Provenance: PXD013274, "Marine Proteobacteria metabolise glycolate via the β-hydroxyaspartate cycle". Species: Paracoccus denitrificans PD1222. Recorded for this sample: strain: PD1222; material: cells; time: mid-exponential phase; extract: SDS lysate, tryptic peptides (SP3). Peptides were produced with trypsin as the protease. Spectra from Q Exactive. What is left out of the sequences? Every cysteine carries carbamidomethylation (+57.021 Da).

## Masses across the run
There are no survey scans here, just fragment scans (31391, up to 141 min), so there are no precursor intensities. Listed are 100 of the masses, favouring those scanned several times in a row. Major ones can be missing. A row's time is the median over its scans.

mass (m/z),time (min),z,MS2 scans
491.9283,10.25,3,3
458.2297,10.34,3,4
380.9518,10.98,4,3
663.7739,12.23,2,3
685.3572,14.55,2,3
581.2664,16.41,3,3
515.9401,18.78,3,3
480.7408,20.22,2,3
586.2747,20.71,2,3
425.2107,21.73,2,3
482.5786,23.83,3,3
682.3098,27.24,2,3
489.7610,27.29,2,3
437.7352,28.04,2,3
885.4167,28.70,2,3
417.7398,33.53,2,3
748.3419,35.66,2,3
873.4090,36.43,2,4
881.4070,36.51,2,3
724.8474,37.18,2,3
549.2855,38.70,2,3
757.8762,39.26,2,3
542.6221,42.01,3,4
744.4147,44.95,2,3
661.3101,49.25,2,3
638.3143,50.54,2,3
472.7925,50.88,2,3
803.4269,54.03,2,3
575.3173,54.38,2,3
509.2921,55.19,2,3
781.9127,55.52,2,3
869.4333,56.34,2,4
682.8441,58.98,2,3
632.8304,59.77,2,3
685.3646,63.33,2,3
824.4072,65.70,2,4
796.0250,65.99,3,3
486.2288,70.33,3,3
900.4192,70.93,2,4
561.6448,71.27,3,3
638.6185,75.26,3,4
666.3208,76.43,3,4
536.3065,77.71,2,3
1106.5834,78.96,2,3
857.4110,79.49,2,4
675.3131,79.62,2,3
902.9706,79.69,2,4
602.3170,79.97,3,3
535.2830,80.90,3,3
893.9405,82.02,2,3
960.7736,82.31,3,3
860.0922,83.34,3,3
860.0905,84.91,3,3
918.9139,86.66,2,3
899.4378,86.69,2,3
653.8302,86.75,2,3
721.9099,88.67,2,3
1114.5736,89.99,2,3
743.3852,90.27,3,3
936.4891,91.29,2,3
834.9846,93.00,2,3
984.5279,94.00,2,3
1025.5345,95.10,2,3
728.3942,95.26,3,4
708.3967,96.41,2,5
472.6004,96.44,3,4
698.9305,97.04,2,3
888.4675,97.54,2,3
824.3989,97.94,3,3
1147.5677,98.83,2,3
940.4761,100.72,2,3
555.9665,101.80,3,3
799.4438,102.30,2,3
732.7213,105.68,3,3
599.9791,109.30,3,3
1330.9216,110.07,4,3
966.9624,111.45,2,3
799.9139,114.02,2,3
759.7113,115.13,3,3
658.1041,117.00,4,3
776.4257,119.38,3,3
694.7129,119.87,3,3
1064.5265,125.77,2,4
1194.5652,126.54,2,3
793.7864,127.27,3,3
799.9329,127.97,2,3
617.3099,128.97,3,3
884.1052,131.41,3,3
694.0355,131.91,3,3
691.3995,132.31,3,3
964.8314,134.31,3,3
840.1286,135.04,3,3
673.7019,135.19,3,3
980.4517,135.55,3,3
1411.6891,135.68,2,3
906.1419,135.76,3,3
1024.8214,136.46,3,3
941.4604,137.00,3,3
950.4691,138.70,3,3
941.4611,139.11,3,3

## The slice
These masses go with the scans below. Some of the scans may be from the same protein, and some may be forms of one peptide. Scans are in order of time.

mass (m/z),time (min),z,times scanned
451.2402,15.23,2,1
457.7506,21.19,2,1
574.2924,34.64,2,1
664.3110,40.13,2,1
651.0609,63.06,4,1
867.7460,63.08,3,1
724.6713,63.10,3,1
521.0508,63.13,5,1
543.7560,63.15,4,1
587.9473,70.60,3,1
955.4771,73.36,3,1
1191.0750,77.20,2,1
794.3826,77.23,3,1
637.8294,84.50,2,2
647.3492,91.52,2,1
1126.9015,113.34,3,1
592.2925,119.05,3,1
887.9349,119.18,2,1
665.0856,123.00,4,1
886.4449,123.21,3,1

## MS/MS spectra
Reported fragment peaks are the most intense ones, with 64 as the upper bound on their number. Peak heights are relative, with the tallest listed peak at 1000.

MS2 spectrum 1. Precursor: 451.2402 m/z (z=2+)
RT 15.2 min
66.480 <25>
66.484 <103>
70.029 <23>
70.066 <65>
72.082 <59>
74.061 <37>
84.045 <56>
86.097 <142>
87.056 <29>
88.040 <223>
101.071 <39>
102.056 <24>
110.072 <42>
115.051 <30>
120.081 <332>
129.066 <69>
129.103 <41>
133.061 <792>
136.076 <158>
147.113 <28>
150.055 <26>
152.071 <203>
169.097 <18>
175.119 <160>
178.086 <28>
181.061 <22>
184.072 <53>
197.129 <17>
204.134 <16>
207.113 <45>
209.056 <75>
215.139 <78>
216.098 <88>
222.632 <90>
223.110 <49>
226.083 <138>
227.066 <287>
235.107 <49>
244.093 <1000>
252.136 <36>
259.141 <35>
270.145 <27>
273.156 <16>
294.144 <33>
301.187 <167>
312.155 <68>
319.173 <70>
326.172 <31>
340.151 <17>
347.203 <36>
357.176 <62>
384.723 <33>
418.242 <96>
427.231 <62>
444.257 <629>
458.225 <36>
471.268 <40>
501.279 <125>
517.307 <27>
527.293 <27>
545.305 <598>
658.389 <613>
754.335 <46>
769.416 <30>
Assigned peaks: imm P (70.066), imm T (74.061), imm Q-NH3 (84.045), imm L/I (86.097), a1 (88.040), imm Q (101.071), internal PA (169.097), y1 (175.119), internal IT-H2O (197.129), internal IT (215.139), a2 (216.098), y4^2 (222.632), b2-H2O (226.083), b2-NH3 (227.066), b2 (244.093), internal TPA-H2O (252.136), y2-NH3 (259.141), internal TPA (270.145), y5^2 (273.156), b3-NH3 (340.151), y3 (347.203), b3 (357.176), y7-H2O^2 (384.723), y4-NH3 (427.231), y4 (444.257), b4 (458.225), y5-H2O (527.293), y5 (545.305), y6 (658.389), y7-NH3 (769.416)
Best candidate: DQITPATR - 99%
From: 2,3,4,5-tetrahydropyridine-2,6-dicarboxylate N-succinyltransferase (dapD, A1B507)

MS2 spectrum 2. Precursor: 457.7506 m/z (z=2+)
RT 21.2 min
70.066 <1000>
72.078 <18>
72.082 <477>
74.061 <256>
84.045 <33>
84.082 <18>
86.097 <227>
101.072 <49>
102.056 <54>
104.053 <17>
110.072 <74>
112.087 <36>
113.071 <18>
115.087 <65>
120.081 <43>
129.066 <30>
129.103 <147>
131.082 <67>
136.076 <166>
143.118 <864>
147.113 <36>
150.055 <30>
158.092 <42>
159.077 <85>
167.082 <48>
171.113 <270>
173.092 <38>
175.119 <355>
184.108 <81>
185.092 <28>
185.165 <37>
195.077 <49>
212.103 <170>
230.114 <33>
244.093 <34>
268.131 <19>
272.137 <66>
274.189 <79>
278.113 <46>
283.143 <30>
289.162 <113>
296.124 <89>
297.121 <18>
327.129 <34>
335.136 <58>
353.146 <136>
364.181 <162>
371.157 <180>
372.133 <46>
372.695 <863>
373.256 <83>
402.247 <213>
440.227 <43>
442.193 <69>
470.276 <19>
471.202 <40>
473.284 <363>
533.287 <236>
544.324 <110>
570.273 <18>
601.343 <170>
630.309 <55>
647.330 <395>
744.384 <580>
Assigned peaks: imm P (70.066), imm V (72.082), imm R-NH3 (112.087), a2 (143.118), y1-NH3 (158.092), b2 (171.113), y1 (175.119), internal PN-CO (184.108), internal PN (212.103), y2 (274.189), y6-NH3^2 (364.181), internal PNC (372.133), y6^2 (372.695), y3 (373.256), internal VPNC (471.202), y4 (533.287), internal PNCVV (570.273), y5-NH3 (630.309), y5 (647.330), y6 (744.384)
Best candidate: AVPNCVVR - 90%
From: 2,3,4,5-tetrahydropyridine-2,6-dicarboxylate N-succinyltransferase (dapD, A1B507)

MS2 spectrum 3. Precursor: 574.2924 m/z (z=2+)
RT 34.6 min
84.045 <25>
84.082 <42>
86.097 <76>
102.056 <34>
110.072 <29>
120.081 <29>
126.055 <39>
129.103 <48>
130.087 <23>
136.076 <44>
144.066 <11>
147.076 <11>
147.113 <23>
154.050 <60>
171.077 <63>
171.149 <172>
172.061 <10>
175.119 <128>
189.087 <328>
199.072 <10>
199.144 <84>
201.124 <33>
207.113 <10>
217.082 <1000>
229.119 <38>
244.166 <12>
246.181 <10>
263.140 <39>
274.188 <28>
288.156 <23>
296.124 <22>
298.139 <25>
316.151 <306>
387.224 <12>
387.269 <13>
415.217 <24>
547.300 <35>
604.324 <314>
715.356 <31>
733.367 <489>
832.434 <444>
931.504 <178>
Assigned peaks: imm E-H2O (84.045), imm L/I (86.097), imm E (102.056), internal VV-CO (171.149), y1 (175.119), a2 (189.087), b2-H2O (199.072), internal VV (199.144), internal EV-CO (201.124), b2 (217.082), internal EV (229.119), y2 (274.188), a3 (288.156), b3-H2O (298.139), b3 (316.151), a4 (387.224), y3 (387.269), b4 (415.217), y4 (547.300), y5 (604.324), y6-H2O (715.356), y6 (733.367), y7 (832.434), y8 (931.504)
Best candidate: SEVVEGCIVR - 99%
From: 2,3,4,5-tetrahydropyridine-2,6-dicarboxylate N-succinyltransferase (dapD, A1B507)

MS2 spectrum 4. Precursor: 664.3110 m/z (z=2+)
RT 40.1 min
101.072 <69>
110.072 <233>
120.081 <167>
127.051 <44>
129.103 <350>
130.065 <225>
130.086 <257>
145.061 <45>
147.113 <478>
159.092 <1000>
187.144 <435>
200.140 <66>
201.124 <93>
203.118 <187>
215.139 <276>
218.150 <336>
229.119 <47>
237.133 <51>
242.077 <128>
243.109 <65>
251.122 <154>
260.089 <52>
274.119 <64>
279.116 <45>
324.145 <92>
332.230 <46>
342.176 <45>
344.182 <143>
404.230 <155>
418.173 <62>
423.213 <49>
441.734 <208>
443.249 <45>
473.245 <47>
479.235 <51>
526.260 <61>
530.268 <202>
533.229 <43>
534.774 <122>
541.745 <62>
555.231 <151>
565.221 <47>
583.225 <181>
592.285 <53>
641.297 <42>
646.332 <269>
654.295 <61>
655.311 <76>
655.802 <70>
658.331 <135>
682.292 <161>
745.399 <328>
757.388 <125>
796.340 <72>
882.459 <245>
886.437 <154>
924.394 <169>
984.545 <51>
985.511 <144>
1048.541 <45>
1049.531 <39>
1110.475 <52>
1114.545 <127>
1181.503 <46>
Assigned peaks: imm Q (101.072), imm H (110.072), b2-H2O (127.051), y1-H2O (129.103), y1-NH3 (130.086), b2 (145.061), y1 (147.113), imm W (159.092), y2-H2O (200.140), y2-NH3 (201.124), y2 (218.150), internal HV (237.133), b3-H2O (242.077), internal NQ (243.109), b3 (260.089), internal WH (324.145), internal VNQ (342.176), y3 (404.230), internal WHV (423.213), y7^2 (441.734), internal HVNQ (479.235), y8-NH3^2 (526.260), y8^2 (534.774), a5 (555.231), b5-H2O (565.221), b5 (583.225), y9^2 (592.285), y5 (646.332), a6 (654.295), prec-H2O^2 (655.311), prec-NH3^2 (655.802), b6 (682.292), y6 (745.399), b7 (796.340), y7 (882.459), b8 (924.394), b9 (1110.475), b10 (1181.503)
Best candidate: GSDWHVNQWAK - 99%
From: 2,3,4,5-tetrahydropyridine-2,6-dicarboxylate N-succinyltransferase (dapD, A1B507)
Probable co-eluting peptide: TLEVEVQGPGSGR, charge 2, m/z 664.85; its peaks: b2 (215.139), b3 (344.182), b4 (443.249), y5 (473.245), y6 (530.268), y7 (658.331), y9 (886.437), y10 (985.511), y11 (1114.545)

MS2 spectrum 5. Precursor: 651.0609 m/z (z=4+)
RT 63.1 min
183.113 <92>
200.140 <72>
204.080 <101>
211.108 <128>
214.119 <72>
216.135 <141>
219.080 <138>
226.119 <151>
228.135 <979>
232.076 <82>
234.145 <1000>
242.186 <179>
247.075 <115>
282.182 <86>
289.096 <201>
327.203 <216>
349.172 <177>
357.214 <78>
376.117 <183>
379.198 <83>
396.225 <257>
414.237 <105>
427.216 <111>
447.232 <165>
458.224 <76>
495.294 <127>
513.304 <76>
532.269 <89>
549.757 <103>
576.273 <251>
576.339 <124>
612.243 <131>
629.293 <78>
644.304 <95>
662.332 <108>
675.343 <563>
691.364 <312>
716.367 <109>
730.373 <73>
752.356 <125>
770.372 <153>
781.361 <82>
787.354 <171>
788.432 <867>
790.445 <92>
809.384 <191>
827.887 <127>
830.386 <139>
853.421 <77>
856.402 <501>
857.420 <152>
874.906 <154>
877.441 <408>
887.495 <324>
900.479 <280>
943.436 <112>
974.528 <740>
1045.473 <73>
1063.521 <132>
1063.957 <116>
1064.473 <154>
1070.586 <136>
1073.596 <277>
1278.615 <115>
Assigned peaks: y2-H2O (216.135), y2 (234.145), b2 (242.186), y3 (349.172), b3 (357.214), internal DME (376.117), b7^2 (427.216), internal DKVD (458.224), y8^2 (532.269), b10^2 (549.757), y5 (576.339), y17^3 (629.293), y6 (691.364), b6 (716.367), y21^3 (787.354), y15^2 (809.384), b7 (853.421), y16^2 (874.906), y7 (877.441), y17^2 (943.436), y8 (1063.521), y11 (1278.615)
Best candidate: LKDMEVHMGGPQGGTWWDKVDSK - 99%
From: 2,3,4,5-tetrahydropyridine-2,6-dicarboxylate N-succinyltransferase (dapD, A1B507)

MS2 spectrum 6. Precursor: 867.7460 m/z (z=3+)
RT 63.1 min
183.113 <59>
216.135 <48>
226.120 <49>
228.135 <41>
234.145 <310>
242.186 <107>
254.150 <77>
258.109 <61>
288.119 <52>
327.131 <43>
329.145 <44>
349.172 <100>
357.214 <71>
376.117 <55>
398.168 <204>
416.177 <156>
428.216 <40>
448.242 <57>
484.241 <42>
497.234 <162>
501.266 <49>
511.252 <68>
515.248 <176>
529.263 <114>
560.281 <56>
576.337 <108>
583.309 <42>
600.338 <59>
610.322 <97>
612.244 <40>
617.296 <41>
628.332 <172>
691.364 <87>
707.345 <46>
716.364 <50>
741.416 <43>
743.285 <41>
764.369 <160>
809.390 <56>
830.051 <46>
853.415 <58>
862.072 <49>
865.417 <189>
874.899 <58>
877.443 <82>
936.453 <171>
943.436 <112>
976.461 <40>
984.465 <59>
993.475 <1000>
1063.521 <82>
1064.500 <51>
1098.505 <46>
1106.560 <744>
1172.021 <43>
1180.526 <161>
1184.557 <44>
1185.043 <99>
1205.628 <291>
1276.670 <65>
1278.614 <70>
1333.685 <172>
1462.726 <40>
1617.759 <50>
Same neutral mass as scan 5, at another charge and at about the same time. Shared peaks include scan 5's y5, y6, y7, y8, y11, y15^2, y16^2 and y17^2.
Assigned peaks: y2-H2O (216.135), y2 (234.145), b2 (242.186), y3 (349.172), b3 (357.214), internal DME (376.117), y4 (448.242), y5 (576.337), b5 (617.296), y6 (691.364), b6 (716.364), y15^2 (809.390), y22^3 (830.051), prec-NH3^3 (862.072), y16^2 (874.899), y7 (877.443), y17^2 (943.436), b8 (984.465), y8 (1063.521), b10 (1098.505), y21-NH3^2 (1172.021), y21^2 (1180.526), b21^2 (1184.557), y11 (1278.614), y15 (1617.759)
Best candidate: LKDMEVHMGGPQGGTWWDKVDSK - 99%
From: 2,3,4,5-tetrahydropyridine-2,6-dicarboxylate N-succinyltransferase (dapD, A1B507)
Probable co-eluting peptide: ISAEGAVIGATGFQQER, charge 2, m/z 867.45; its peaks: b6 (529.263), y4 (560.281), b7 (628.332), y5 (707.345), b8 (741.416), y6 (764.369), y7 (865.417), y8 (936.453), y9 (993.475), y10 (1106.560), y11 (1205.628), y12 (1276.670), y13 (1333.685), y14 (1462.726)

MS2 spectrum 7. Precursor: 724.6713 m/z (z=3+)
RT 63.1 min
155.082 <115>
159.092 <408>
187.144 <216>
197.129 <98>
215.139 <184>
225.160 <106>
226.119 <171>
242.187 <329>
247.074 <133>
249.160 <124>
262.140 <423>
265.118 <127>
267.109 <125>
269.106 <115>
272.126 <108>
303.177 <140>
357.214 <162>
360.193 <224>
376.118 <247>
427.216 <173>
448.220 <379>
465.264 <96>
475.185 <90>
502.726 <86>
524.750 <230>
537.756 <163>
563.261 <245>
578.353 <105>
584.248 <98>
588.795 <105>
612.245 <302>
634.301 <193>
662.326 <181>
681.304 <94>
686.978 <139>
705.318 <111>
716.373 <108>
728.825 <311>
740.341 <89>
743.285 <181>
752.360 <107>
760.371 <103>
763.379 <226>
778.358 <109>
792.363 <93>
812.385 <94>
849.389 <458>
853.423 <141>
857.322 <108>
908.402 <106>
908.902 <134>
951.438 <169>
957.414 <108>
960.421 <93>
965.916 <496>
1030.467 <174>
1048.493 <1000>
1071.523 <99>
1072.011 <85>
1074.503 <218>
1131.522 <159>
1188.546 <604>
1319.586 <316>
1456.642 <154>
Compared with scan 5, this peptide measures about 429.22 Da lighter. Recurring here: scan 5's b2, b3, b7 and b7^2. Shifted by that mass, divided by the ion's charge: that scan's y6 to 262.140 (y2 here), y7 to 448.220 (y3 here), y8 to 634.301 (y4 here), y11 to 849.389 (y7 here), y17^2 to 728.825 (y13^2 here).
Assigned peaks: internal GP (155.082), imm W (159.092), b2-NH3 (225.160), internal PQ (226.119), b2 (242.187), internal DM (247.074), y2 (262.140), internal HM (269.106), b3 (357.214), internal DME (376.118), b7^2 (427.216), y3 (448.220), internal DMEV (475.185), y9^2 (537.756), y4 (634.301), y18^3 (686.978), y13^2 (728.825), y14^2 (778.358), y6 (792.363), y7 (849.389), b7 (853.423), y16^2 (908.402), y16^2 iso1 (908.902), y8-NH3 (960.421), y17^2 (965.916), y9 (1074.503), y10 (1131.522), y11 (1188.546), y12 (1319.586), y13 (1456.642)
Best candidate: LKDMEVHMGGPQGGTWWDK - 99%
From: 2,3,4,5-tetrahydropyridine-2,6-dicarboxylate N-succinyltransferase (dapD, A1B507)

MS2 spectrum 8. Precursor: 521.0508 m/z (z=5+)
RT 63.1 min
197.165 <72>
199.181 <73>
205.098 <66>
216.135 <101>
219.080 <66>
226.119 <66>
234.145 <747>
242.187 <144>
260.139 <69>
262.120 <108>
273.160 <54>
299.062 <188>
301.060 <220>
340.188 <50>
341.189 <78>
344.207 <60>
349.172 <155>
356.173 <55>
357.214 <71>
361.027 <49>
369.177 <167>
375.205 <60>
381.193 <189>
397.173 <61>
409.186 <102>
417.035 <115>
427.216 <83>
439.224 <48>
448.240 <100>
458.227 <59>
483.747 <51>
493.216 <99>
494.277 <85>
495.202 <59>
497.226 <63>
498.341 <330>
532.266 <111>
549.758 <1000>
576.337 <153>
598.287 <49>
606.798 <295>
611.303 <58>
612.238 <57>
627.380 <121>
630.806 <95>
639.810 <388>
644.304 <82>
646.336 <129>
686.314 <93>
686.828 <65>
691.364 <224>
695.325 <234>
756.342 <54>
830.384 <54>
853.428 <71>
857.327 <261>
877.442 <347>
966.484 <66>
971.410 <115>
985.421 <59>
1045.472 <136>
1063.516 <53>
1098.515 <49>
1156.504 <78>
Same neutral mass as scan 6, in a different charge state and at about the same time. Recurring here: that scan's b10, y2, y3, y4, y5, y6, y7 and y8.
Assigned peaks: y2-H2O (216.135), internal PQ (226.119), y2 (234.145), b2 (242.187), b3-NH3 (340.188), y3 (349.172), b3 (357.214), b7^2 (427.216), y7^2 (439.224), y4 (448.240), internal DKVD (458.227), y8^2 (532.266), b10^2 (549.758), y5 (576.337), b11^2 (598.287), y10^2 (611.303), y11-H2O^2 (630.806), y11^2 (639.810), y6 (691.364), y12-NH3^2 (695.325), b7 (853.428), y7 (877.442), y8 (1063.516), b10 (1098.515)
Best candidate: LKDMEVHMGGPQGGTWWDKVDSK - 99%
From: 2,3,4,5-tetrahydropyridine-2,6-dicarboxylate N-succinyltransferase (dapD, A1B507)

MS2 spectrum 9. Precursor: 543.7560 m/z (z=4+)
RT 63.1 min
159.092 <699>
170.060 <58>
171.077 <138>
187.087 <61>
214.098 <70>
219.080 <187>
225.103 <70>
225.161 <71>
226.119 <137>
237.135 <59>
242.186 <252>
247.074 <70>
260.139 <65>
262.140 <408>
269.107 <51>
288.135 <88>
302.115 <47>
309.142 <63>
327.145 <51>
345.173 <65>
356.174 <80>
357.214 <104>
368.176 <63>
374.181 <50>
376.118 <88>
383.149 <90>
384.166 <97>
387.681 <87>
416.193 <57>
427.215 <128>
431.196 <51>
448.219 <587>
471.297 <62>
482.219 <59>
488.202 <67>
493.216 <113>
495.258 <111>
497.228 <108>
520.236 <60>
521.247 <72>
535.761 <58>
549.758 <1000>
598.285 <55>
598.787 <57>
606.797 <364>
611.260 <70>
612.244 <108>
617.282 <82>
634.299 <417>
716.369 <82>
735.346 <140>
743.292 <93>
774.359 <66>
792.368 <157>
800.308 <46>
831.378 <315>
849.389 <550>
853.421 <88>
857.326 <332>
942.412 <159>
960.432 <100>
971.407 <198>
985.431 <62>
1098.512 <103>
Same neutral mass as scan 7, in a different charge state and at about the same time. Recurring here: that scan's b3, b7, b7^2, y2, y3, y4, y6 and y7.
Assigned peaks: imm W (159.092), internal DM-CO (219.080), b2-NH3 (225.161), internal PQ (226.119), internal VH (237.135), b2 (242.186), internal DM (247.074), internal TW-CO (260.139), y2 (262.140), internal HM (269.107), internal TW (288.135), internal WD (302.115), y4-NH3^2 (309.142), b3 (357.214), y5^2 (368.176), internal DME (376.118), internal HMGG (383.149), y6-H2O^2 (387.681), y7-H2O^2 (416.193), b7^2 (427.215), y3-NH3 (431.196), y3 (448.219), b9^2 (521.247), b10^2 (549.758), b11^2 (598.285), b11^2 iso1 (598.787), y4 (634.299), b6 (716.369), y5 (735.346), y6-H2O (774.359), y6 (792.368), y7-H2O (831.378), y7 (849.389), b7 (853.421), b10 (1098.512)
Best candidate: LKDMEVHMGGPQGGTWWDK - 99%
From: 2,3,4,5-tetrahydropyridine-2,6-dicarboxylate N-succinyltransferase (dapD, A1B507)

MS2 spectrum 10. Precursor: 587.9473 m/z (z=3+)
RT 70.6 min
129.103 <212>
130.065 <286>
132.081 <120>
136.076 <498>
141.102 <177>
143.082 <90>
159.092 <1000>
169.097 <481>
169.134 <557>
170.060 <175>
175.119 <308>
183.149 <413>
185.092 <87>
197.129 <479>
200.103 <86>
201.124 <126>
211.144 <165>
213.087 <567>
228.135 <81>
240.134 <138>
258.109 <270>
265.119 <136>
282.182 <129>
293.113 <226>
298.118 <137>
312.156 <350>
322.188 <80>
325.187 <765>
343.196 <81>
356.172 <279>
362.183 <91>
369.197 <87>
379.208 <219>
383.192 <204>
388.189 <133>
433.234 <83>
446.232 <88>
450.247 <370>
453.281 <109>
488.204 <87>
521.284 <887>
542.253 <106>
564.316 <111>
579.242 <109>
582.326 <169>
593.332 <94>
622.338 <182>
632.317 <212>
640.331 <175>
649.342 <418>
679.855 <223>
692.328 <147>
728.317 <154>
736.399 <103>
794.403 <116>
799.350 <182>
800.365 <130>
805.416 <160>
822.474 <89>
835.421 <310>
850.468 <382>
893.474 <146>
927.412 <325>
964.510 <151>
Assigned peaks: imm W (159.092), y1 (175.119), internal AAG (200.103), y2 (322.188), b3 (356.172), y3-NH3 (362.183), y3 (379.208), y4 (450.247), y5 (521.284), b4 (542.253), y6-NH3 (632.317), y6 (649.342), b6 (728.317), b7 (799.350), y7 (835.421), b8 (927.412)
Best candidate: FAHWGEAQWQAAGFR - 99%
From: 2,3,4,5-tetrahydropyridine-2,6-dicarboxylate N-succinyltransferase (dapD, A1B507)
Probable co-eluting peptide: AADILLADMDK, charge 2, m/z 588.30; its peaks: b2 (143.082), b3 (258.109), y5 (579.242), y6 (692.328), y7 (805.416)

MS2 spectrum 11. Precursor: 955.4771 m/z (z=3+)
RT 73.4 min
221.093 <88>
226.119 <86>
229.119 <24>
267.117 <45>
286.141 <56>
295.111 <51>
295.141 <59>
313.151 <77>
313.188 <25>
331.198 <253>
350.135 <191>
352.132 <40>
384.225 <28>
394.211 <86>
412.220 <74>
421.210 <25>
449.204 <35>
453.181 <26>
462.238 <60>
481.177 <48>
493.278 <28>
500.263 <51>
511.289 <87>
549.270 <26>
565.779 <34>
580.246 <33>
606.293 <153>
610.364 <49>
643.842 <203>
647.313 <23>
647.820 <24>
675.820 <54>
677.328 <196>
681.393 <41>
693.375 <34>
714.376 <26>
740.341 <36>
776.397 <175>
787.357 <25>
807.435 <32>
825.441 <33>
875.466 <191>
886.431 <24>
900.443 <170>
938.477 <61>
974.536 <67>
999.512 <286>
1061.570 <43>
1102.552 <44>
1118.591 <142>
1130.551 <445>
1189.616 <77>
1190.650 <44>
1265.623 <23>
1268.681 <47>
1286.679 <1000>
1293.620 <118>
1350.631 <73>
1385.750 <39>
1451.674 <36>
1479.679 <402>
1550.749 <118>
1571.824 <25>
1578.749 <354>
Assigned peaks: internal YG (221.093), internal PAG (226.119), internal EV (229.119), internal MY-CO (267.117), internal GEV (286.141), internal MY (295.111), internal PAGS (313.151), y3-H2O (313.188), y3 (331.198), internal YGE (350.135), internal MYG (352.132), internal PAGSV (412.220), internal YGEV (449.204), y4 (462.238), internal MYGE (481.177), b9^2 (500.263), internal PAGSVV (511.289), y5 (549.270), b10^2 (565.779), y6 (606.293), y14^2 (643.842), b11^2 (647.313), b11^2 iso1 (647.820), b12^2 (675.820), y7 (677.328), y15^2 (693.375), b6 (714.376), b13^2 (740.341), y8 (776.397), y9 (875.466), b8 (900.443), y10 (974.536), b9 (999.512), y11 (1061.570), a10 (1102.552), y12 (1118.591), b10 (1130.551), y13 (1189.616), a11 (1265.623), y14 (1286.679), b11 (1293.620), b12 (1350.631), y15 (1385.750), b13 (1479.679), a14 (1550.749), y17 (1571.824), b14 (1578.749)
Best candidate: IVDRETGEVMYGEVPAGSVVVAGSMPSK - 99%
From: 2,3,4,5-tetrahydropyridine-2,6-dicarboxylate N-succinyltransferase (dapD, A1B507)

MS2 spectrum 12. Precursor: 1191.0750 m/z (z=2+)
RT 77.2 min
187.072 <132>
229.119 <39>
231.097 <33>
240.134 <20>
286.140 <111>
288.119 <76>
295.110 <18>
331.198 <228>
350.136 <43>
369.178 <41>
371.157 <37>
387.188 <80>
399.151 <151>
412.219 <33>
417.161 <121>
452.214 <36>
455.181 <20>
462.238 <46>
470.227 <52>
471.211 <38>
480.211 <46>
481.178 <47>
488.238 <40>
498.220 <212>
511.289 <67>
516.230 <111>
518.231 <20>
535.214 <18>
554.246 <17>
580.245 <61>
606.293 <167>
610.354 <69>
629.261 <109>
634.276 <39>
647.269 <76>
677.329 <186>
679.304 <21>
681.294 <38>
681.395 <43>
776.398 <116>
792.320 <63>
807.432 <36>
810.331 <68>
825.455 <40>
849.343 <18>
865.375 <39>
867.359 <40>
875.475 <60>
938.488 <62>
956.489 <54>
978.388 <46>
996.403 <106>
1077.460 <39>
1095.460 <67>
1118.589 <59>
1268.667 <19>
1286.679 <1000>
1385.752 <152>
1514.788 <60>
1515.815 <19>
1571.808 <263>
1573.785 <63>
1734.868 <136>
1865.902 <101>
Compared with scan 11, the neutral mass is about 483.27 Da lighter. Shared peaks include scan 11's y4, y6, y7, y8, y12, y14, y15 and y17. Shifted by that mass: scan 11's b6 to 231.097 (b2 here), b8 to 417.161 (b4 here), b9 to 516.230 (b5 here), b10 to 647.269 (b6 here), b11 to 810.331 (b7 here).
Assigned peaks: internal GE (187.072), internal EV (229.119), b2 (231.097), internal GEV (286.140), b3 (288.119), internal MY (295.110), y3 (331.198), internal YGE (350.136), internal TGEV (387.188), b4-H2O (399.151), internal PAGSV (412.219), b4 (417.161), y4 (462.238), internal MYGE (481.178), a5 (488.238), b5-H2O (498.220), internal PAGSVV (511.289), b5 (516.230), y6 (606.293), b6-H2O (629.261), b6 (647.269), y7 (677.329), y8 (776.398), b7-H2O (792.320), b7 (810.331), b8-H2O (849.343), b8 (867.359), b9-H2O (978.388), b9 (996.403), b10-H2O (1077.460), b10 (1095.460), y12 (1118.589), y14-H2O (1268.667), y14 (1286.679), y15 (1385.752), y16 (1514.788), y17 (1571.808), y18 (1734.868), y19 (1865.902)
Best candidate: ETGEVMYGEVPAGSVVVAGSMPSK - 99%
From: 2,3,4,5-tetrahydropyridine-2,6-dicarboxylate N-succinyltransferase (dapD, A1B507)

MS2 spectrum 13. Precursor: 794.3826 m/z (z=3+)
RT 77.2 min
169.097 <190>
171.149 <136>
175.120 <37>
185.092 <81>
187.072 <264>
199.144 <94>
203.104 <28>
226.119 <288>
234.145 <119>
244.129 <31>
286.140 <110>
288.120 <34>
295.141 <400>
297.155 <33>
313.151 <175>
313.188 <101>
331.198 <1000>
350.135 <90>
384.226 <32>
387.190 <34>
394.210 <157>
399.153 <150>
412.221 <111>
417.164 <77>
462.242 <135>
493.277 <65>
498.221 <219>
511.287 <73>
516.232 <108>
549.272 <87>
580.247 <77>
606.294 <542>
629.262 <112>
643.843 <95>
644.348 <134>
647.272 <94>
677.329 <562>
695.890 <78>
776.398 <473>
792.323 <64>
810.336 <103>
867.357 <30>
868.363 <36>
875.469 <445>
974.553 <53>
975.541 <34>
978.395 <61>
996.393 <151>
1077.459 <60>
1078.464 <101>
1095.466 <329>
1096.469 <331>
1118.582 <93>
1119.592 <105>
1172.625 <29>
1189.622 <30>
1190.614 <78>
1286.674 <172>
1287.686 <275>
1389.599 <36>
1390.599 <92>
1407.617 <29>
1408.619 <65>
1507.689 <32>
Same neutral mass as scan 12, at another charge and at about the same time. Shared peaks include scan 12's b10, y3, y4, y6, y7, y8, y12 and y14.
Assigned peaks: internal PA (169.097), internal VV-CO (171.149), internal PS (185.092), internal GE (187.072), internal VV (199.144), a2 (203.104), internal PAG (226.119), y2 (234.145), internal GSV (244.129), internal GEV (286.140), b3 (288.120), y6-NH3^2 (295.141), internal PAGS (313.151), y3-H2O (313.188), y3 (331.198), internal YGE (350.135), internal TGEV (387.190), b4-H2O (399.153), internal PAGSV (412.221), b4 (417.164), y4 (462.242), b5-H2O (498.221), internal PAGSVV (511.287), b5 (516.232), y5 (549.272), y6 (606.294), b6-H2O (629.262), y14^2 (643.843), y14^2 iso1 (644.348), b6 (647.272), y7 (677.329), y8 (776.398), b7-H2O (792.323), b7 (810.336), b8 (867.357), y9 (875.469), b9-H2O (978.395), b9 (996.393), b10-H2O (1077.459), b10 (1095.466), b10 iso1 (1096.469), y12 (1118.582), y12 iso1 (1119.592), y13 (1189.622), y14 (1286.674), b14-H2O (1389.599), b14 (1407.617)
Best candidate: ETGEVMYGEVPAGSVVVAGSMPSK - 99%
From: 2,3,4,5-tetrahydropyridine-2,6-dicarboxylate N-succinyltransferase (dapD, A1B507)

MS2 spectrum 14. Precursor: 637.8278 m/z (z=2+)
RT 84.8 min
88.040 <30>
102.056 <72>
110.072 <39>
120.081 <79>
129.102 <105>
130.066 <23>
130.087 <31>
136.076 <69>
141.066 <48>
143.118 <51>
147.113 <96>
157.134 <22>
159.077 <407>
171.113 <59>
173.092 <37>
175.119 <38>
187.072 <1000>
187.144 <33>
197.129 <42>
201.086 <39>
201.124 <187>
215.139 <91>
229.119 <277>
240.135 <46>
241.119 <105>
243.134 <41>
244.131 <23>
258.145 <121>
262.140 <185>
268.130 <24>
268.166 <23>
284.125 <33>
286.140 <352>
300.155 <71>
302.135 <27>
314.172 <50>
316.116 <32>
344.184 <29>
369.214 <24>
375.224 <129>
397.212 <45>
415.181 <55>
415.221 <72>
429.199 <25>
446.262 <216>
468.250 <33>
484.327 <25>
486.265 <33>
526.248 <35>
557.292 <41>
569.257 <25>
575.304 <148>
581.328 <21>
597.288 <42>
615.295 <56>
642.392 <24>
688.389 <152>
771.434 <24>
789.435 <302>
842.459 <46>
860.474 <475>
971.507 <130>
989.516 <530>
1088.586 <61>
Assigned peaks: a1 (88.040), imm E (102.056), y1-H2O (129.102), y1-NH3 (130.087), internal AV-CO (143.118), y1 (147.113), a2 (159.077), internal AV (171.113), internal AT (173.092), b2 (187.072), internal TL-CO (187.144), internal TL-H2O (197.129), internal EA (201.086), internal VE-CO (201.124), internal TL (215.139), internal VE (229.119), internal LE (243.134), y2-H2O (244.131), a3 (258.145), y2 (262.140), b3-H2O (268.130), internal EAT-H2O (284.125), b3 (286.140), internal AVE (300.155), internal EAT (302.135), internal LEA (314.172), internal TLE (344.184), y3 (375.224), b4 (415.181), internal EATL (415.221), internal EALD (429.199), y4 (446.262), y5-H2O (557.292), b6-H2O (569.257), y5 (575.304), y6 (688.389), y7 (789.435), y8-H2O (842.459), y8 (860.474), y9-H2O (971.507), y9 (989.516), y10 (1088.586)
Best candidate: DAVEATLEALDK - 99%
From: 2,3,4,5-tetrahydropyridine-2,6-dicarboxylate N-succinyltransferase (dapD, A1B507)

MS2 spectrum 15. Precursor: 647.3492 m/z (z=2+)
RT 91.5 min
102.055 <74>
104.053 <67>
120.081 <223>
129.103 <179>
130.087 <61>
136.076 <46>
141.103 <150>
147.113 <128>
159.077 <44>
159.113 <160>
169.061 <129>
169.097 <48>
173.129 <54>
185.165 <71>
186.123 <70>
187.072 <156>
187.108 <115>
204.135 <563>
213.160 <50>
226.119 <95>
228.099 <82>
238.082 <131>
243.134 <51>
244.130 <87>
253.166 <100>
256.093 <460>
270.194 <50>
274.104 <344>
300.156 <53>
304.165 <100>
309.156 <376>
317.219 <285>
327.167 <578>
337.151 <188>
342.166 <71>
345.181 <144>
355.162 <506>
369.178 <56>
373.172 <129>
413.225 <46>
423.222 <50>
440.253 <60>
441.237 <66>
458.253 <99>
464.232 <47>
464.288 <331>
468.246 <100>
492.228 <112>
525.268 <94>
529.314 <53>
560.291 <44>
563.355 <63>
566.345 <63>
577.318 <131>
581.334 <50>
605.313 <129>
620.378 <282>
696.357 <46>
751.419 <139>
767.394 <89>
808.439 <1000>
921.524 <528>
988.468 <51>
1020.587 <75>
Assigned peaks: a1 (102.055), imm M (104.053), imm F (120.081), y1-H2O (129.103), y1-NH3 (130.087), y1 (147.113), a2 (159.077), b2-H2O (169.061), internal VL-CO (185.165), y2-H2O (186.123), b2 (187.072), y2-NH3 (187.108), y2 (204.135), internal VL (213.160), internal GSV-H2O (226.119), internal GSV (244.130), b3-H2O (256.093), b3 (274.104), internal GVF (304.165), y3 (317.219), b4-H2O (355.162), b4 (373.172), y4 (464.288), b5-H2O (468.246), b6-H2O (525.268), y5 (563.355), y6 (620.378), y7 (751.419), y8 (808.439), y9 (921.524), y10 (1020.587)
Best candidate: EGSVLGMGVFIGK - 99%
From: 2,3,4,5-tetrahydropyridine-2,6-dicarboxylate N-succinyltransferase (dapD, A1B507)

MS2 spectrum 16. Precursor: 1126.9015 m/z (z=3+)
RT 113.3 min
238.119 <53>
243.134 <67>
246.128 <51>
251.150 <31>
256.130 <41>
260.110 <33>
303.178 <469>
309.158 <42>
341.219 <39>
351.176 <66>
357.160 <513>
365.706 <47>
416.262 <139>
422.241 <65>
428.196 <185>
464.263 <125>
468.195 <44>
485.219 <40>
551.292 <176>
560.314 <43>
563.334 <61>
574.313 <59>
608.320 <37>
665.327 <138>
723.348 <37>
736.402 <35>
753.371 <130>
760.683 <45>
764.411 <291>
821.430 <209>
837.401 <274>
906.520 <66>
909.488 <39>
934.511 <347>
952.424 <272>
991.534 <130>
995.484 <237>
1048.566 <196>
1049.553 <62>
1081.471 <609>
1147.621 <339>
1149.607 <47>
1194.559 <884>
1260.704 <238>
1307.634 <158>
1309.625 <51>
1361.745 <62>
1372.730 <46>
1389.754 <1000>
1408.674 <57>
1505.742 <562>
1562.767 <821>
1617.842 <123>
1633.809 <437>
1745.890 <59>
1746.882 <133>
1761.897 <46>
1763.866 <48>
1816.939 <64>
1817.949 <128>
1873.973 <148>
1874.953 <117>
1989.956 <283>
Assigned peaks: internal GPT-H2O (238.119), internal LE (243.134), internal HL (251.150), internal GPT (256.130), y3 (303.178), b3 (351.176), internal PMQ (357.160), y4 (416.262), internal PMQA (428.196), b4 (464.263), internal PMQAG (485.219), b5 (551.292), y5 (563.334), b13^2 (574.313), b6 (608.320), b7 (665.327), y6 (723.348), y13^2 (753.371), b8 (764.411), b9 (821.430), y7 (837.401), a10 (906.520), b10 (934.511), y8 (952.424), b11 (991.534), y18^2 (995.484), b12 (1048.566), y9 (1081.471), b13 (1147.621), b24^2 (1149.607), y10 (1194.559), b14 (1260.704), y11 (1307.634), a15 (1361.745), b15-NH3 (1372.730), b15 (1389.754), y12 (1408.674), y13 (1505.742), y14 (1562.767), b17 (1617.842), y15 (1633.809), b18 (1745.890), b19 (1816.939), b19 iso1 (1817.949), b20 (1873.973), y18 (1989.956)
Best candidate: NVHLSGGVGIGGVLEPMQAGPTIIEDNCFIGAR - 99%
From: 2,3,4,5-tetrahydropyridine-2,6-dicarboxylate N-succinyltransferase (dapD, A1B507)

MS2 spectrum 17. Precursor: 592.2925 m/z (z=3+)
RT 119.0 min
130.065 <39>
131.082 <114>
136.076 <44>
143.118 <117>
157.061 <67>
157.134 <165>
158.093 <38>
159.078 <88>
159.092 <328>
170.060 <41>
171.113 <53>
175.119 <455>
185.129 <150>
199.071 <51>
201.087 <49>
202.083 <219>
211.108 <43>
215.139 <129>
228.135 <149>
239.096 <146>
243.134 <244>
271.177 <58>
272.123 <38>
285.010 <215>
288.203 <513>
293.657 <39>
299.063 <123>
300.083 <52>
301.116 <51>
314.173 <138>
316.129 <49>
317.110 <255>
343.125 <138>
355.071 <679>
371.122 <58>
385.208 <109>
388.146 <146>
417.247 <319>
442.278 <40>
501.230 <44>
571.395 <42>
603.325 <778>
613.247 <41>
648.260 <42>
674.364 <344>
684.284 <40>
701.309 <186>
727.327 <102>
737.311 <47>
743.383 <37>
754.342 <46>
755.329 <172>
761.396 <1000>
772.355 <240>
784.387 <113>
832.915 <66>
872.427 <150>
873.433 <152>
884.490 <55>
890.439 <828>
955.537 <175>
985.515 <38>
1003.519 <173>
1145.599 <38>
Assigned peaks: internal SA-CO (131.082), internal AL-CO (157.134), y1-NH3 (158.093), internal SA (159.078), imm W (159.092), y1 (175.119), internal AL (185.129), internal EA (201.087), b2 (202.083), internal LE-CO (215.139), internal LE (243.134), y2-NH3 (271.177), internal EAA (272.123), y2 (288.203), y4-NH3^2 (293.657), b3-NH3 (300.083), internal NDA (301.116), internal ALE (314.173), internal WE (316.129), b3 (317.110), b4-NH3 (371.122), internal ALEA (385.208), b4 (388.146), y3 (417.247), b5 (501.230), y4 (603.325), b6-NH3 (613.247), y5 (674.364), b7-NH3 (684.284), b7 (701.309), y6-H2O (743.383), b8-H2O (754.342), b8-NH3 (755.329), y6 (761.396), b8 (772.355), y7-H2O (872.427), y7-H2O iso1 (873.433), y7 (890.439), y8-H2O (985.515), y8 (1003.519), y10 (1145.599)
Best candidate: SNDALEAAIESAWEIR - 99%
From: 2,3,4,5-tetrahydropyridine-2,6-dicarboxylate N-succinyltransferase (dapD, A1B507)

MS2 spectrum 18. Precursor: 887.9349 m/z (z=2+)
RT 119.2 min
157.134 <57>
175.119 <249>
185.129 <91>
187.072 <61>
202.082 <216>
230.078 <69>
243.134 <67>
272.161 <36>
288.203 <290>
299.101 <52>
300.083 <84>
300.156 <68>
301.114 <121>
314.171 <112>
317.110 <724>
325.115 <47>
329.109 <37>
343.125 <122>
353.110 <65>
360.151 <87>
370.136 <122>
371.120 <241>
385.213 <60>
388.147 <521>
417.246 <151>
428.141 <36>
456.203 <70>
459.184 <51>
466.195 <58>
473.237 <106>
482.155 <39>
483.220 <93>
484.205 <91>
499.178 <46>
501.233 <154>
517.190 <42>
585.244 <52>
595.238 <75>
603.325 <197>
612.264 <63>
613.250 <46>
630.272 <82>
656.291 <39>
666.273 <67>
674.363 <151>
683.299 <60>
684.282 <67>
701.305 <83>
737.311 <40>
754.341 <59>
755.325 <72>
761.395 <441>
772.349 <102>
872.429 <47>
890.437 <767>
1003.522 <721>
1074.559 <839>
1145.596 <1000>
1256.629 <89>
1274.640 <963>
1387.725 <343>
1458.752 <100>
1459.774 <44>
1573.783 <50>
Same neutral mass as scan 17, in a different charge state and at about the same time. Recurring here: scan 17's y2, y3, y4, y5, y6, y7, y8 and y10.
Assigned peaks: internal AL-CO (157.134), y1 (175.119), internal AL (185.129), internal DA (187.072), b2 (202.082), internal ND (230.078), internal LE (243.134), y2 (288.203), b3-H2O (299.101), b3-NH3 (300.083), internal DAL (300.156), internal NDA (301.114), internal ALE (314.171), b3 (317.110), a4 (360.151), b4-H2O (370.136), b4-NH3 (371.120), b4 (388.147), y3 (417.246), a5 (473.237), b5-H2O (483.220), b5-NH3 (484.205), b5 (501.233), y4 (603.325), b6-H2O (612.264), b6-NH3 (613.250), b6 (630.272), y5 (674.363), b7-H2O (683.299), b7-NH3 (684.282), b7 (701.305), b8-H2O (754.341), b8-NH3 (755.325), y6 (761.395), b8 (772.349), y7-H2O (872.429), y7 (890.437), y8 (1003.522), y9 (1074.559), y10 (1145.596), y11-H2O (1256.629), y11 (1274.640), y12 (1387.725), y13 (1458.752), y14 (1573.783)
Best candidate: SNDALEAAIESAWEIR - 99%
From: 2,3,4,5-tetrahydropyridine-2,6-dicarboxylate N-succinyltransferase (dapD, A1B507)

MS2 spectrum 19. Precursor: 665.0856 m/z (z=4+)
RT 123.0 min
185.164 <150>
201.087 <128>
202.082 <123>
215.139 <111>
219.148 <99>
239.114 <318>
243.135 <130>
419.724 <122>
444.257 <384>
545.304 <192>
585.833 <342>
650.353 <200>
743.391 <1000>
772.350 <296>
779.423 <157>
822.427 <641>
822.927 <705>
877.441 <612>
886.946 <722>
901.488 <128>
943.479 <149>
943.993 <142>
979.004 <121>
Assigned peaks: internal EA (201.087), b2 (202.082), internal IT (215.139), internal LE (243.135), y4 (444.257), y5 (545.304), y10^2 (585.833), y11^2 (650.353), y12^2 (743.391), b8 (772.350), y14^2 (822.427), y14^2 iso1 (822.927), y15^2 (886.946), y16^2 (943.479), y17^2 (979.004)
Best candidate: SNDALEAAIESAWEIRDQITPATR - 90%
From: 2,3,4,5-tetrahydropyridine-2,6-dicarboxylate N-succinyltransferase (dapD, A1B507)

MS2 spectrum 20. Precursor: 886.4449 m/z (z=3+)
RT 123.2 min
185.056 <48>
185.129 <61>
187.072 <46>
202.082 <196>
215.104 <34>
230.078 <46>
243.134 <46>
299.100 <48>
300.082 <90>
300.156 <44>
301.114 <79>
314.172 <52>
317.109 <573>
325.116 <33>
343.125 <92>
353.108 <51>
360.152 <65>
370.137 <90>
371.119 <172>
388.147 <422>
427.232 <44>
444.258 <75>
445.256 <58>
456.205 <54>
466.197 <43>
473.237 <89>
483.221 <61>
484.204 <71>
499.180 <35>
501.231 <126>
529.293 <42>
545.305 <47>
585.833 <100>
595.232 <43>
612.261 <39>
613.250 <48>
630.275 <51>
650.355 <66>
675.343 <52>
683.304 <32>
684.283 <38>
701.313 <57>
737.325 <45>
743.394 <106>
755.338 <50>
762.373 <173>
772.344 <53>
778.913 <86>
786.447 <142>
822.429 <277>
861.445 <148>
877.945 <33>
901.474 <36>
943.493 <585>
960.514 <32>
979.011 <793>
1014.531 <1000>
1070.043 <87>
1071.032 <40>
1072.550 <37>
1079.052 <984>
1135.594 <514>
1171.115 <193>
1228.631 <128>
The same neutral mass as scan 19, at another charge and at about the same time. Recurring here: that scan's y4, y5, y10^2, y11^2, y12^2, y14^2, y16^2 and y17^2.
Assigned peaks: b2-NH3 (185.056), internal AL (185.129), internal DA (187.072), b2 (202.082), internal ND (230.078), internal LE (243.134), b3-H2O (299.100), b3-NH3 (300.082), internal DAL (300.156), internal NDA (301.114), internal ALE (314.172), b3 (317.109), a4 (360.152), b4-H2O (370.137), b4-NH3 (371.119), b4 (388.147), y4-NH3 (427.232), y4 (444.258), a5 (473.237), b5-H2O (483.221), b5-NH3 (484.204), b5 (501.231), y9^2 (529.293), y5 (545.305), y10^2 (585.833), b6-H2O (612.261), b6-NH3 (613.250), b6 (630.275), y11^2 (650.355), b7-H2O (683.304), b7-NH3 (684.283), b7 (701.313), y12^2 (743.394), b8 (772.344), y13^2 (778.913), y7 (786.447), y14^2 (822.429), y15-H2O^2 (877.945), y8 (901.474), y16^2 (943.493), y17^2 (979.011), y18^2 (1014.531), y19-H2O^2 (1070.043), y19^2 (1079.052), y20^2 (1135.594), y21^2 (1171.115), y22^2 (1228.631)
Best candidate: SNDALEAAIESAWEIRDQITPATR - 99%
From: 2,3,4,5-tetrahydropyridine-2,6-dicarboxylate N-succinyltransferase (dapD, A1B507)

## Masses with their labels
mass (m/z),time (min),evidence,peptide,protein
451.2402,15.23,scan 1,DQITPATR,dapD
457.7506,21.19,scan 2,AVPNCVVR,dapD
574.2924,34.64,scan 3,SEVVEGCIVR,dapD
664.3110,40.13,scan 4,GSDWHVNQWAK,dapD
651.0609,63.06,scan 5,LKDMEVHMGGPQGGTWWDKVDSK,dapD
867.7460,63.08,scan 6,LKDMEVHMGGPQGGTWWDKVDSK,dapD
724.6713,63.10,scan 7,LKDMEVHMGGPQGGTWWDK,dapD
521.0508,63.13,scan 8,LKDMEVHMGGPQGGTWWDKVDSK,dapD
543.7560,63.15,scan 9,LKDMEVHMGGPQGGTWWDK,dapD
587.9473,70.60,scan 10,FAHWGEAQWQAAGFR,dapD
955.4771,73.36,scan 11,IVDRETGEVMYGEVPAGSVVVAGSMPSK,dapD
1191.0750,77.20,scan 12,ETGEVMYGEVPAGSVVVAGSMPSK,dapD
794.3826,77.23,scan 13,ETGEVMYGEVPAGSVVVAGSMPSK,dapD
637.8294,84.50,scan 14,DAVEATLEALDK,dapD
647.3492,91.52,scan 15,EGSVLGMGVFIGK,dapD
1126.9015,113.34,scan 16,NVHLSGGVGIGGVLEPMQAGPTIIEDNCFIGAR,dapD
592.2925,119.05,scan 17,SNDALEAAIESAWEIR,dapD
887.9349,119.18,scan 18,SNDALEAAIESAWEIR,dapD
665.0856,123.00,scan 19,SNDALEAAIESAWEIRDQITPATR,dapD
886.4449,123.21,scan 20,SNDALEAAIESAWEIRDQITPATR,dapD

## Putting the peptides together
- Scans 1, 2, 3, 4, 5, 6, 7, 8, 9, 10, 11, 12, 13, 14, 15, 16, 17, 18, 19 and 20: 14 peptides of 2,3,4,5-tetrahydropyridine-2,6-dicarboxylate N-succinyltransferase (dapD, A1B507). These scans cover residues 2-25, 30-41, 51-61, 70-115, 158-213 and 217-244 of its 274 residues.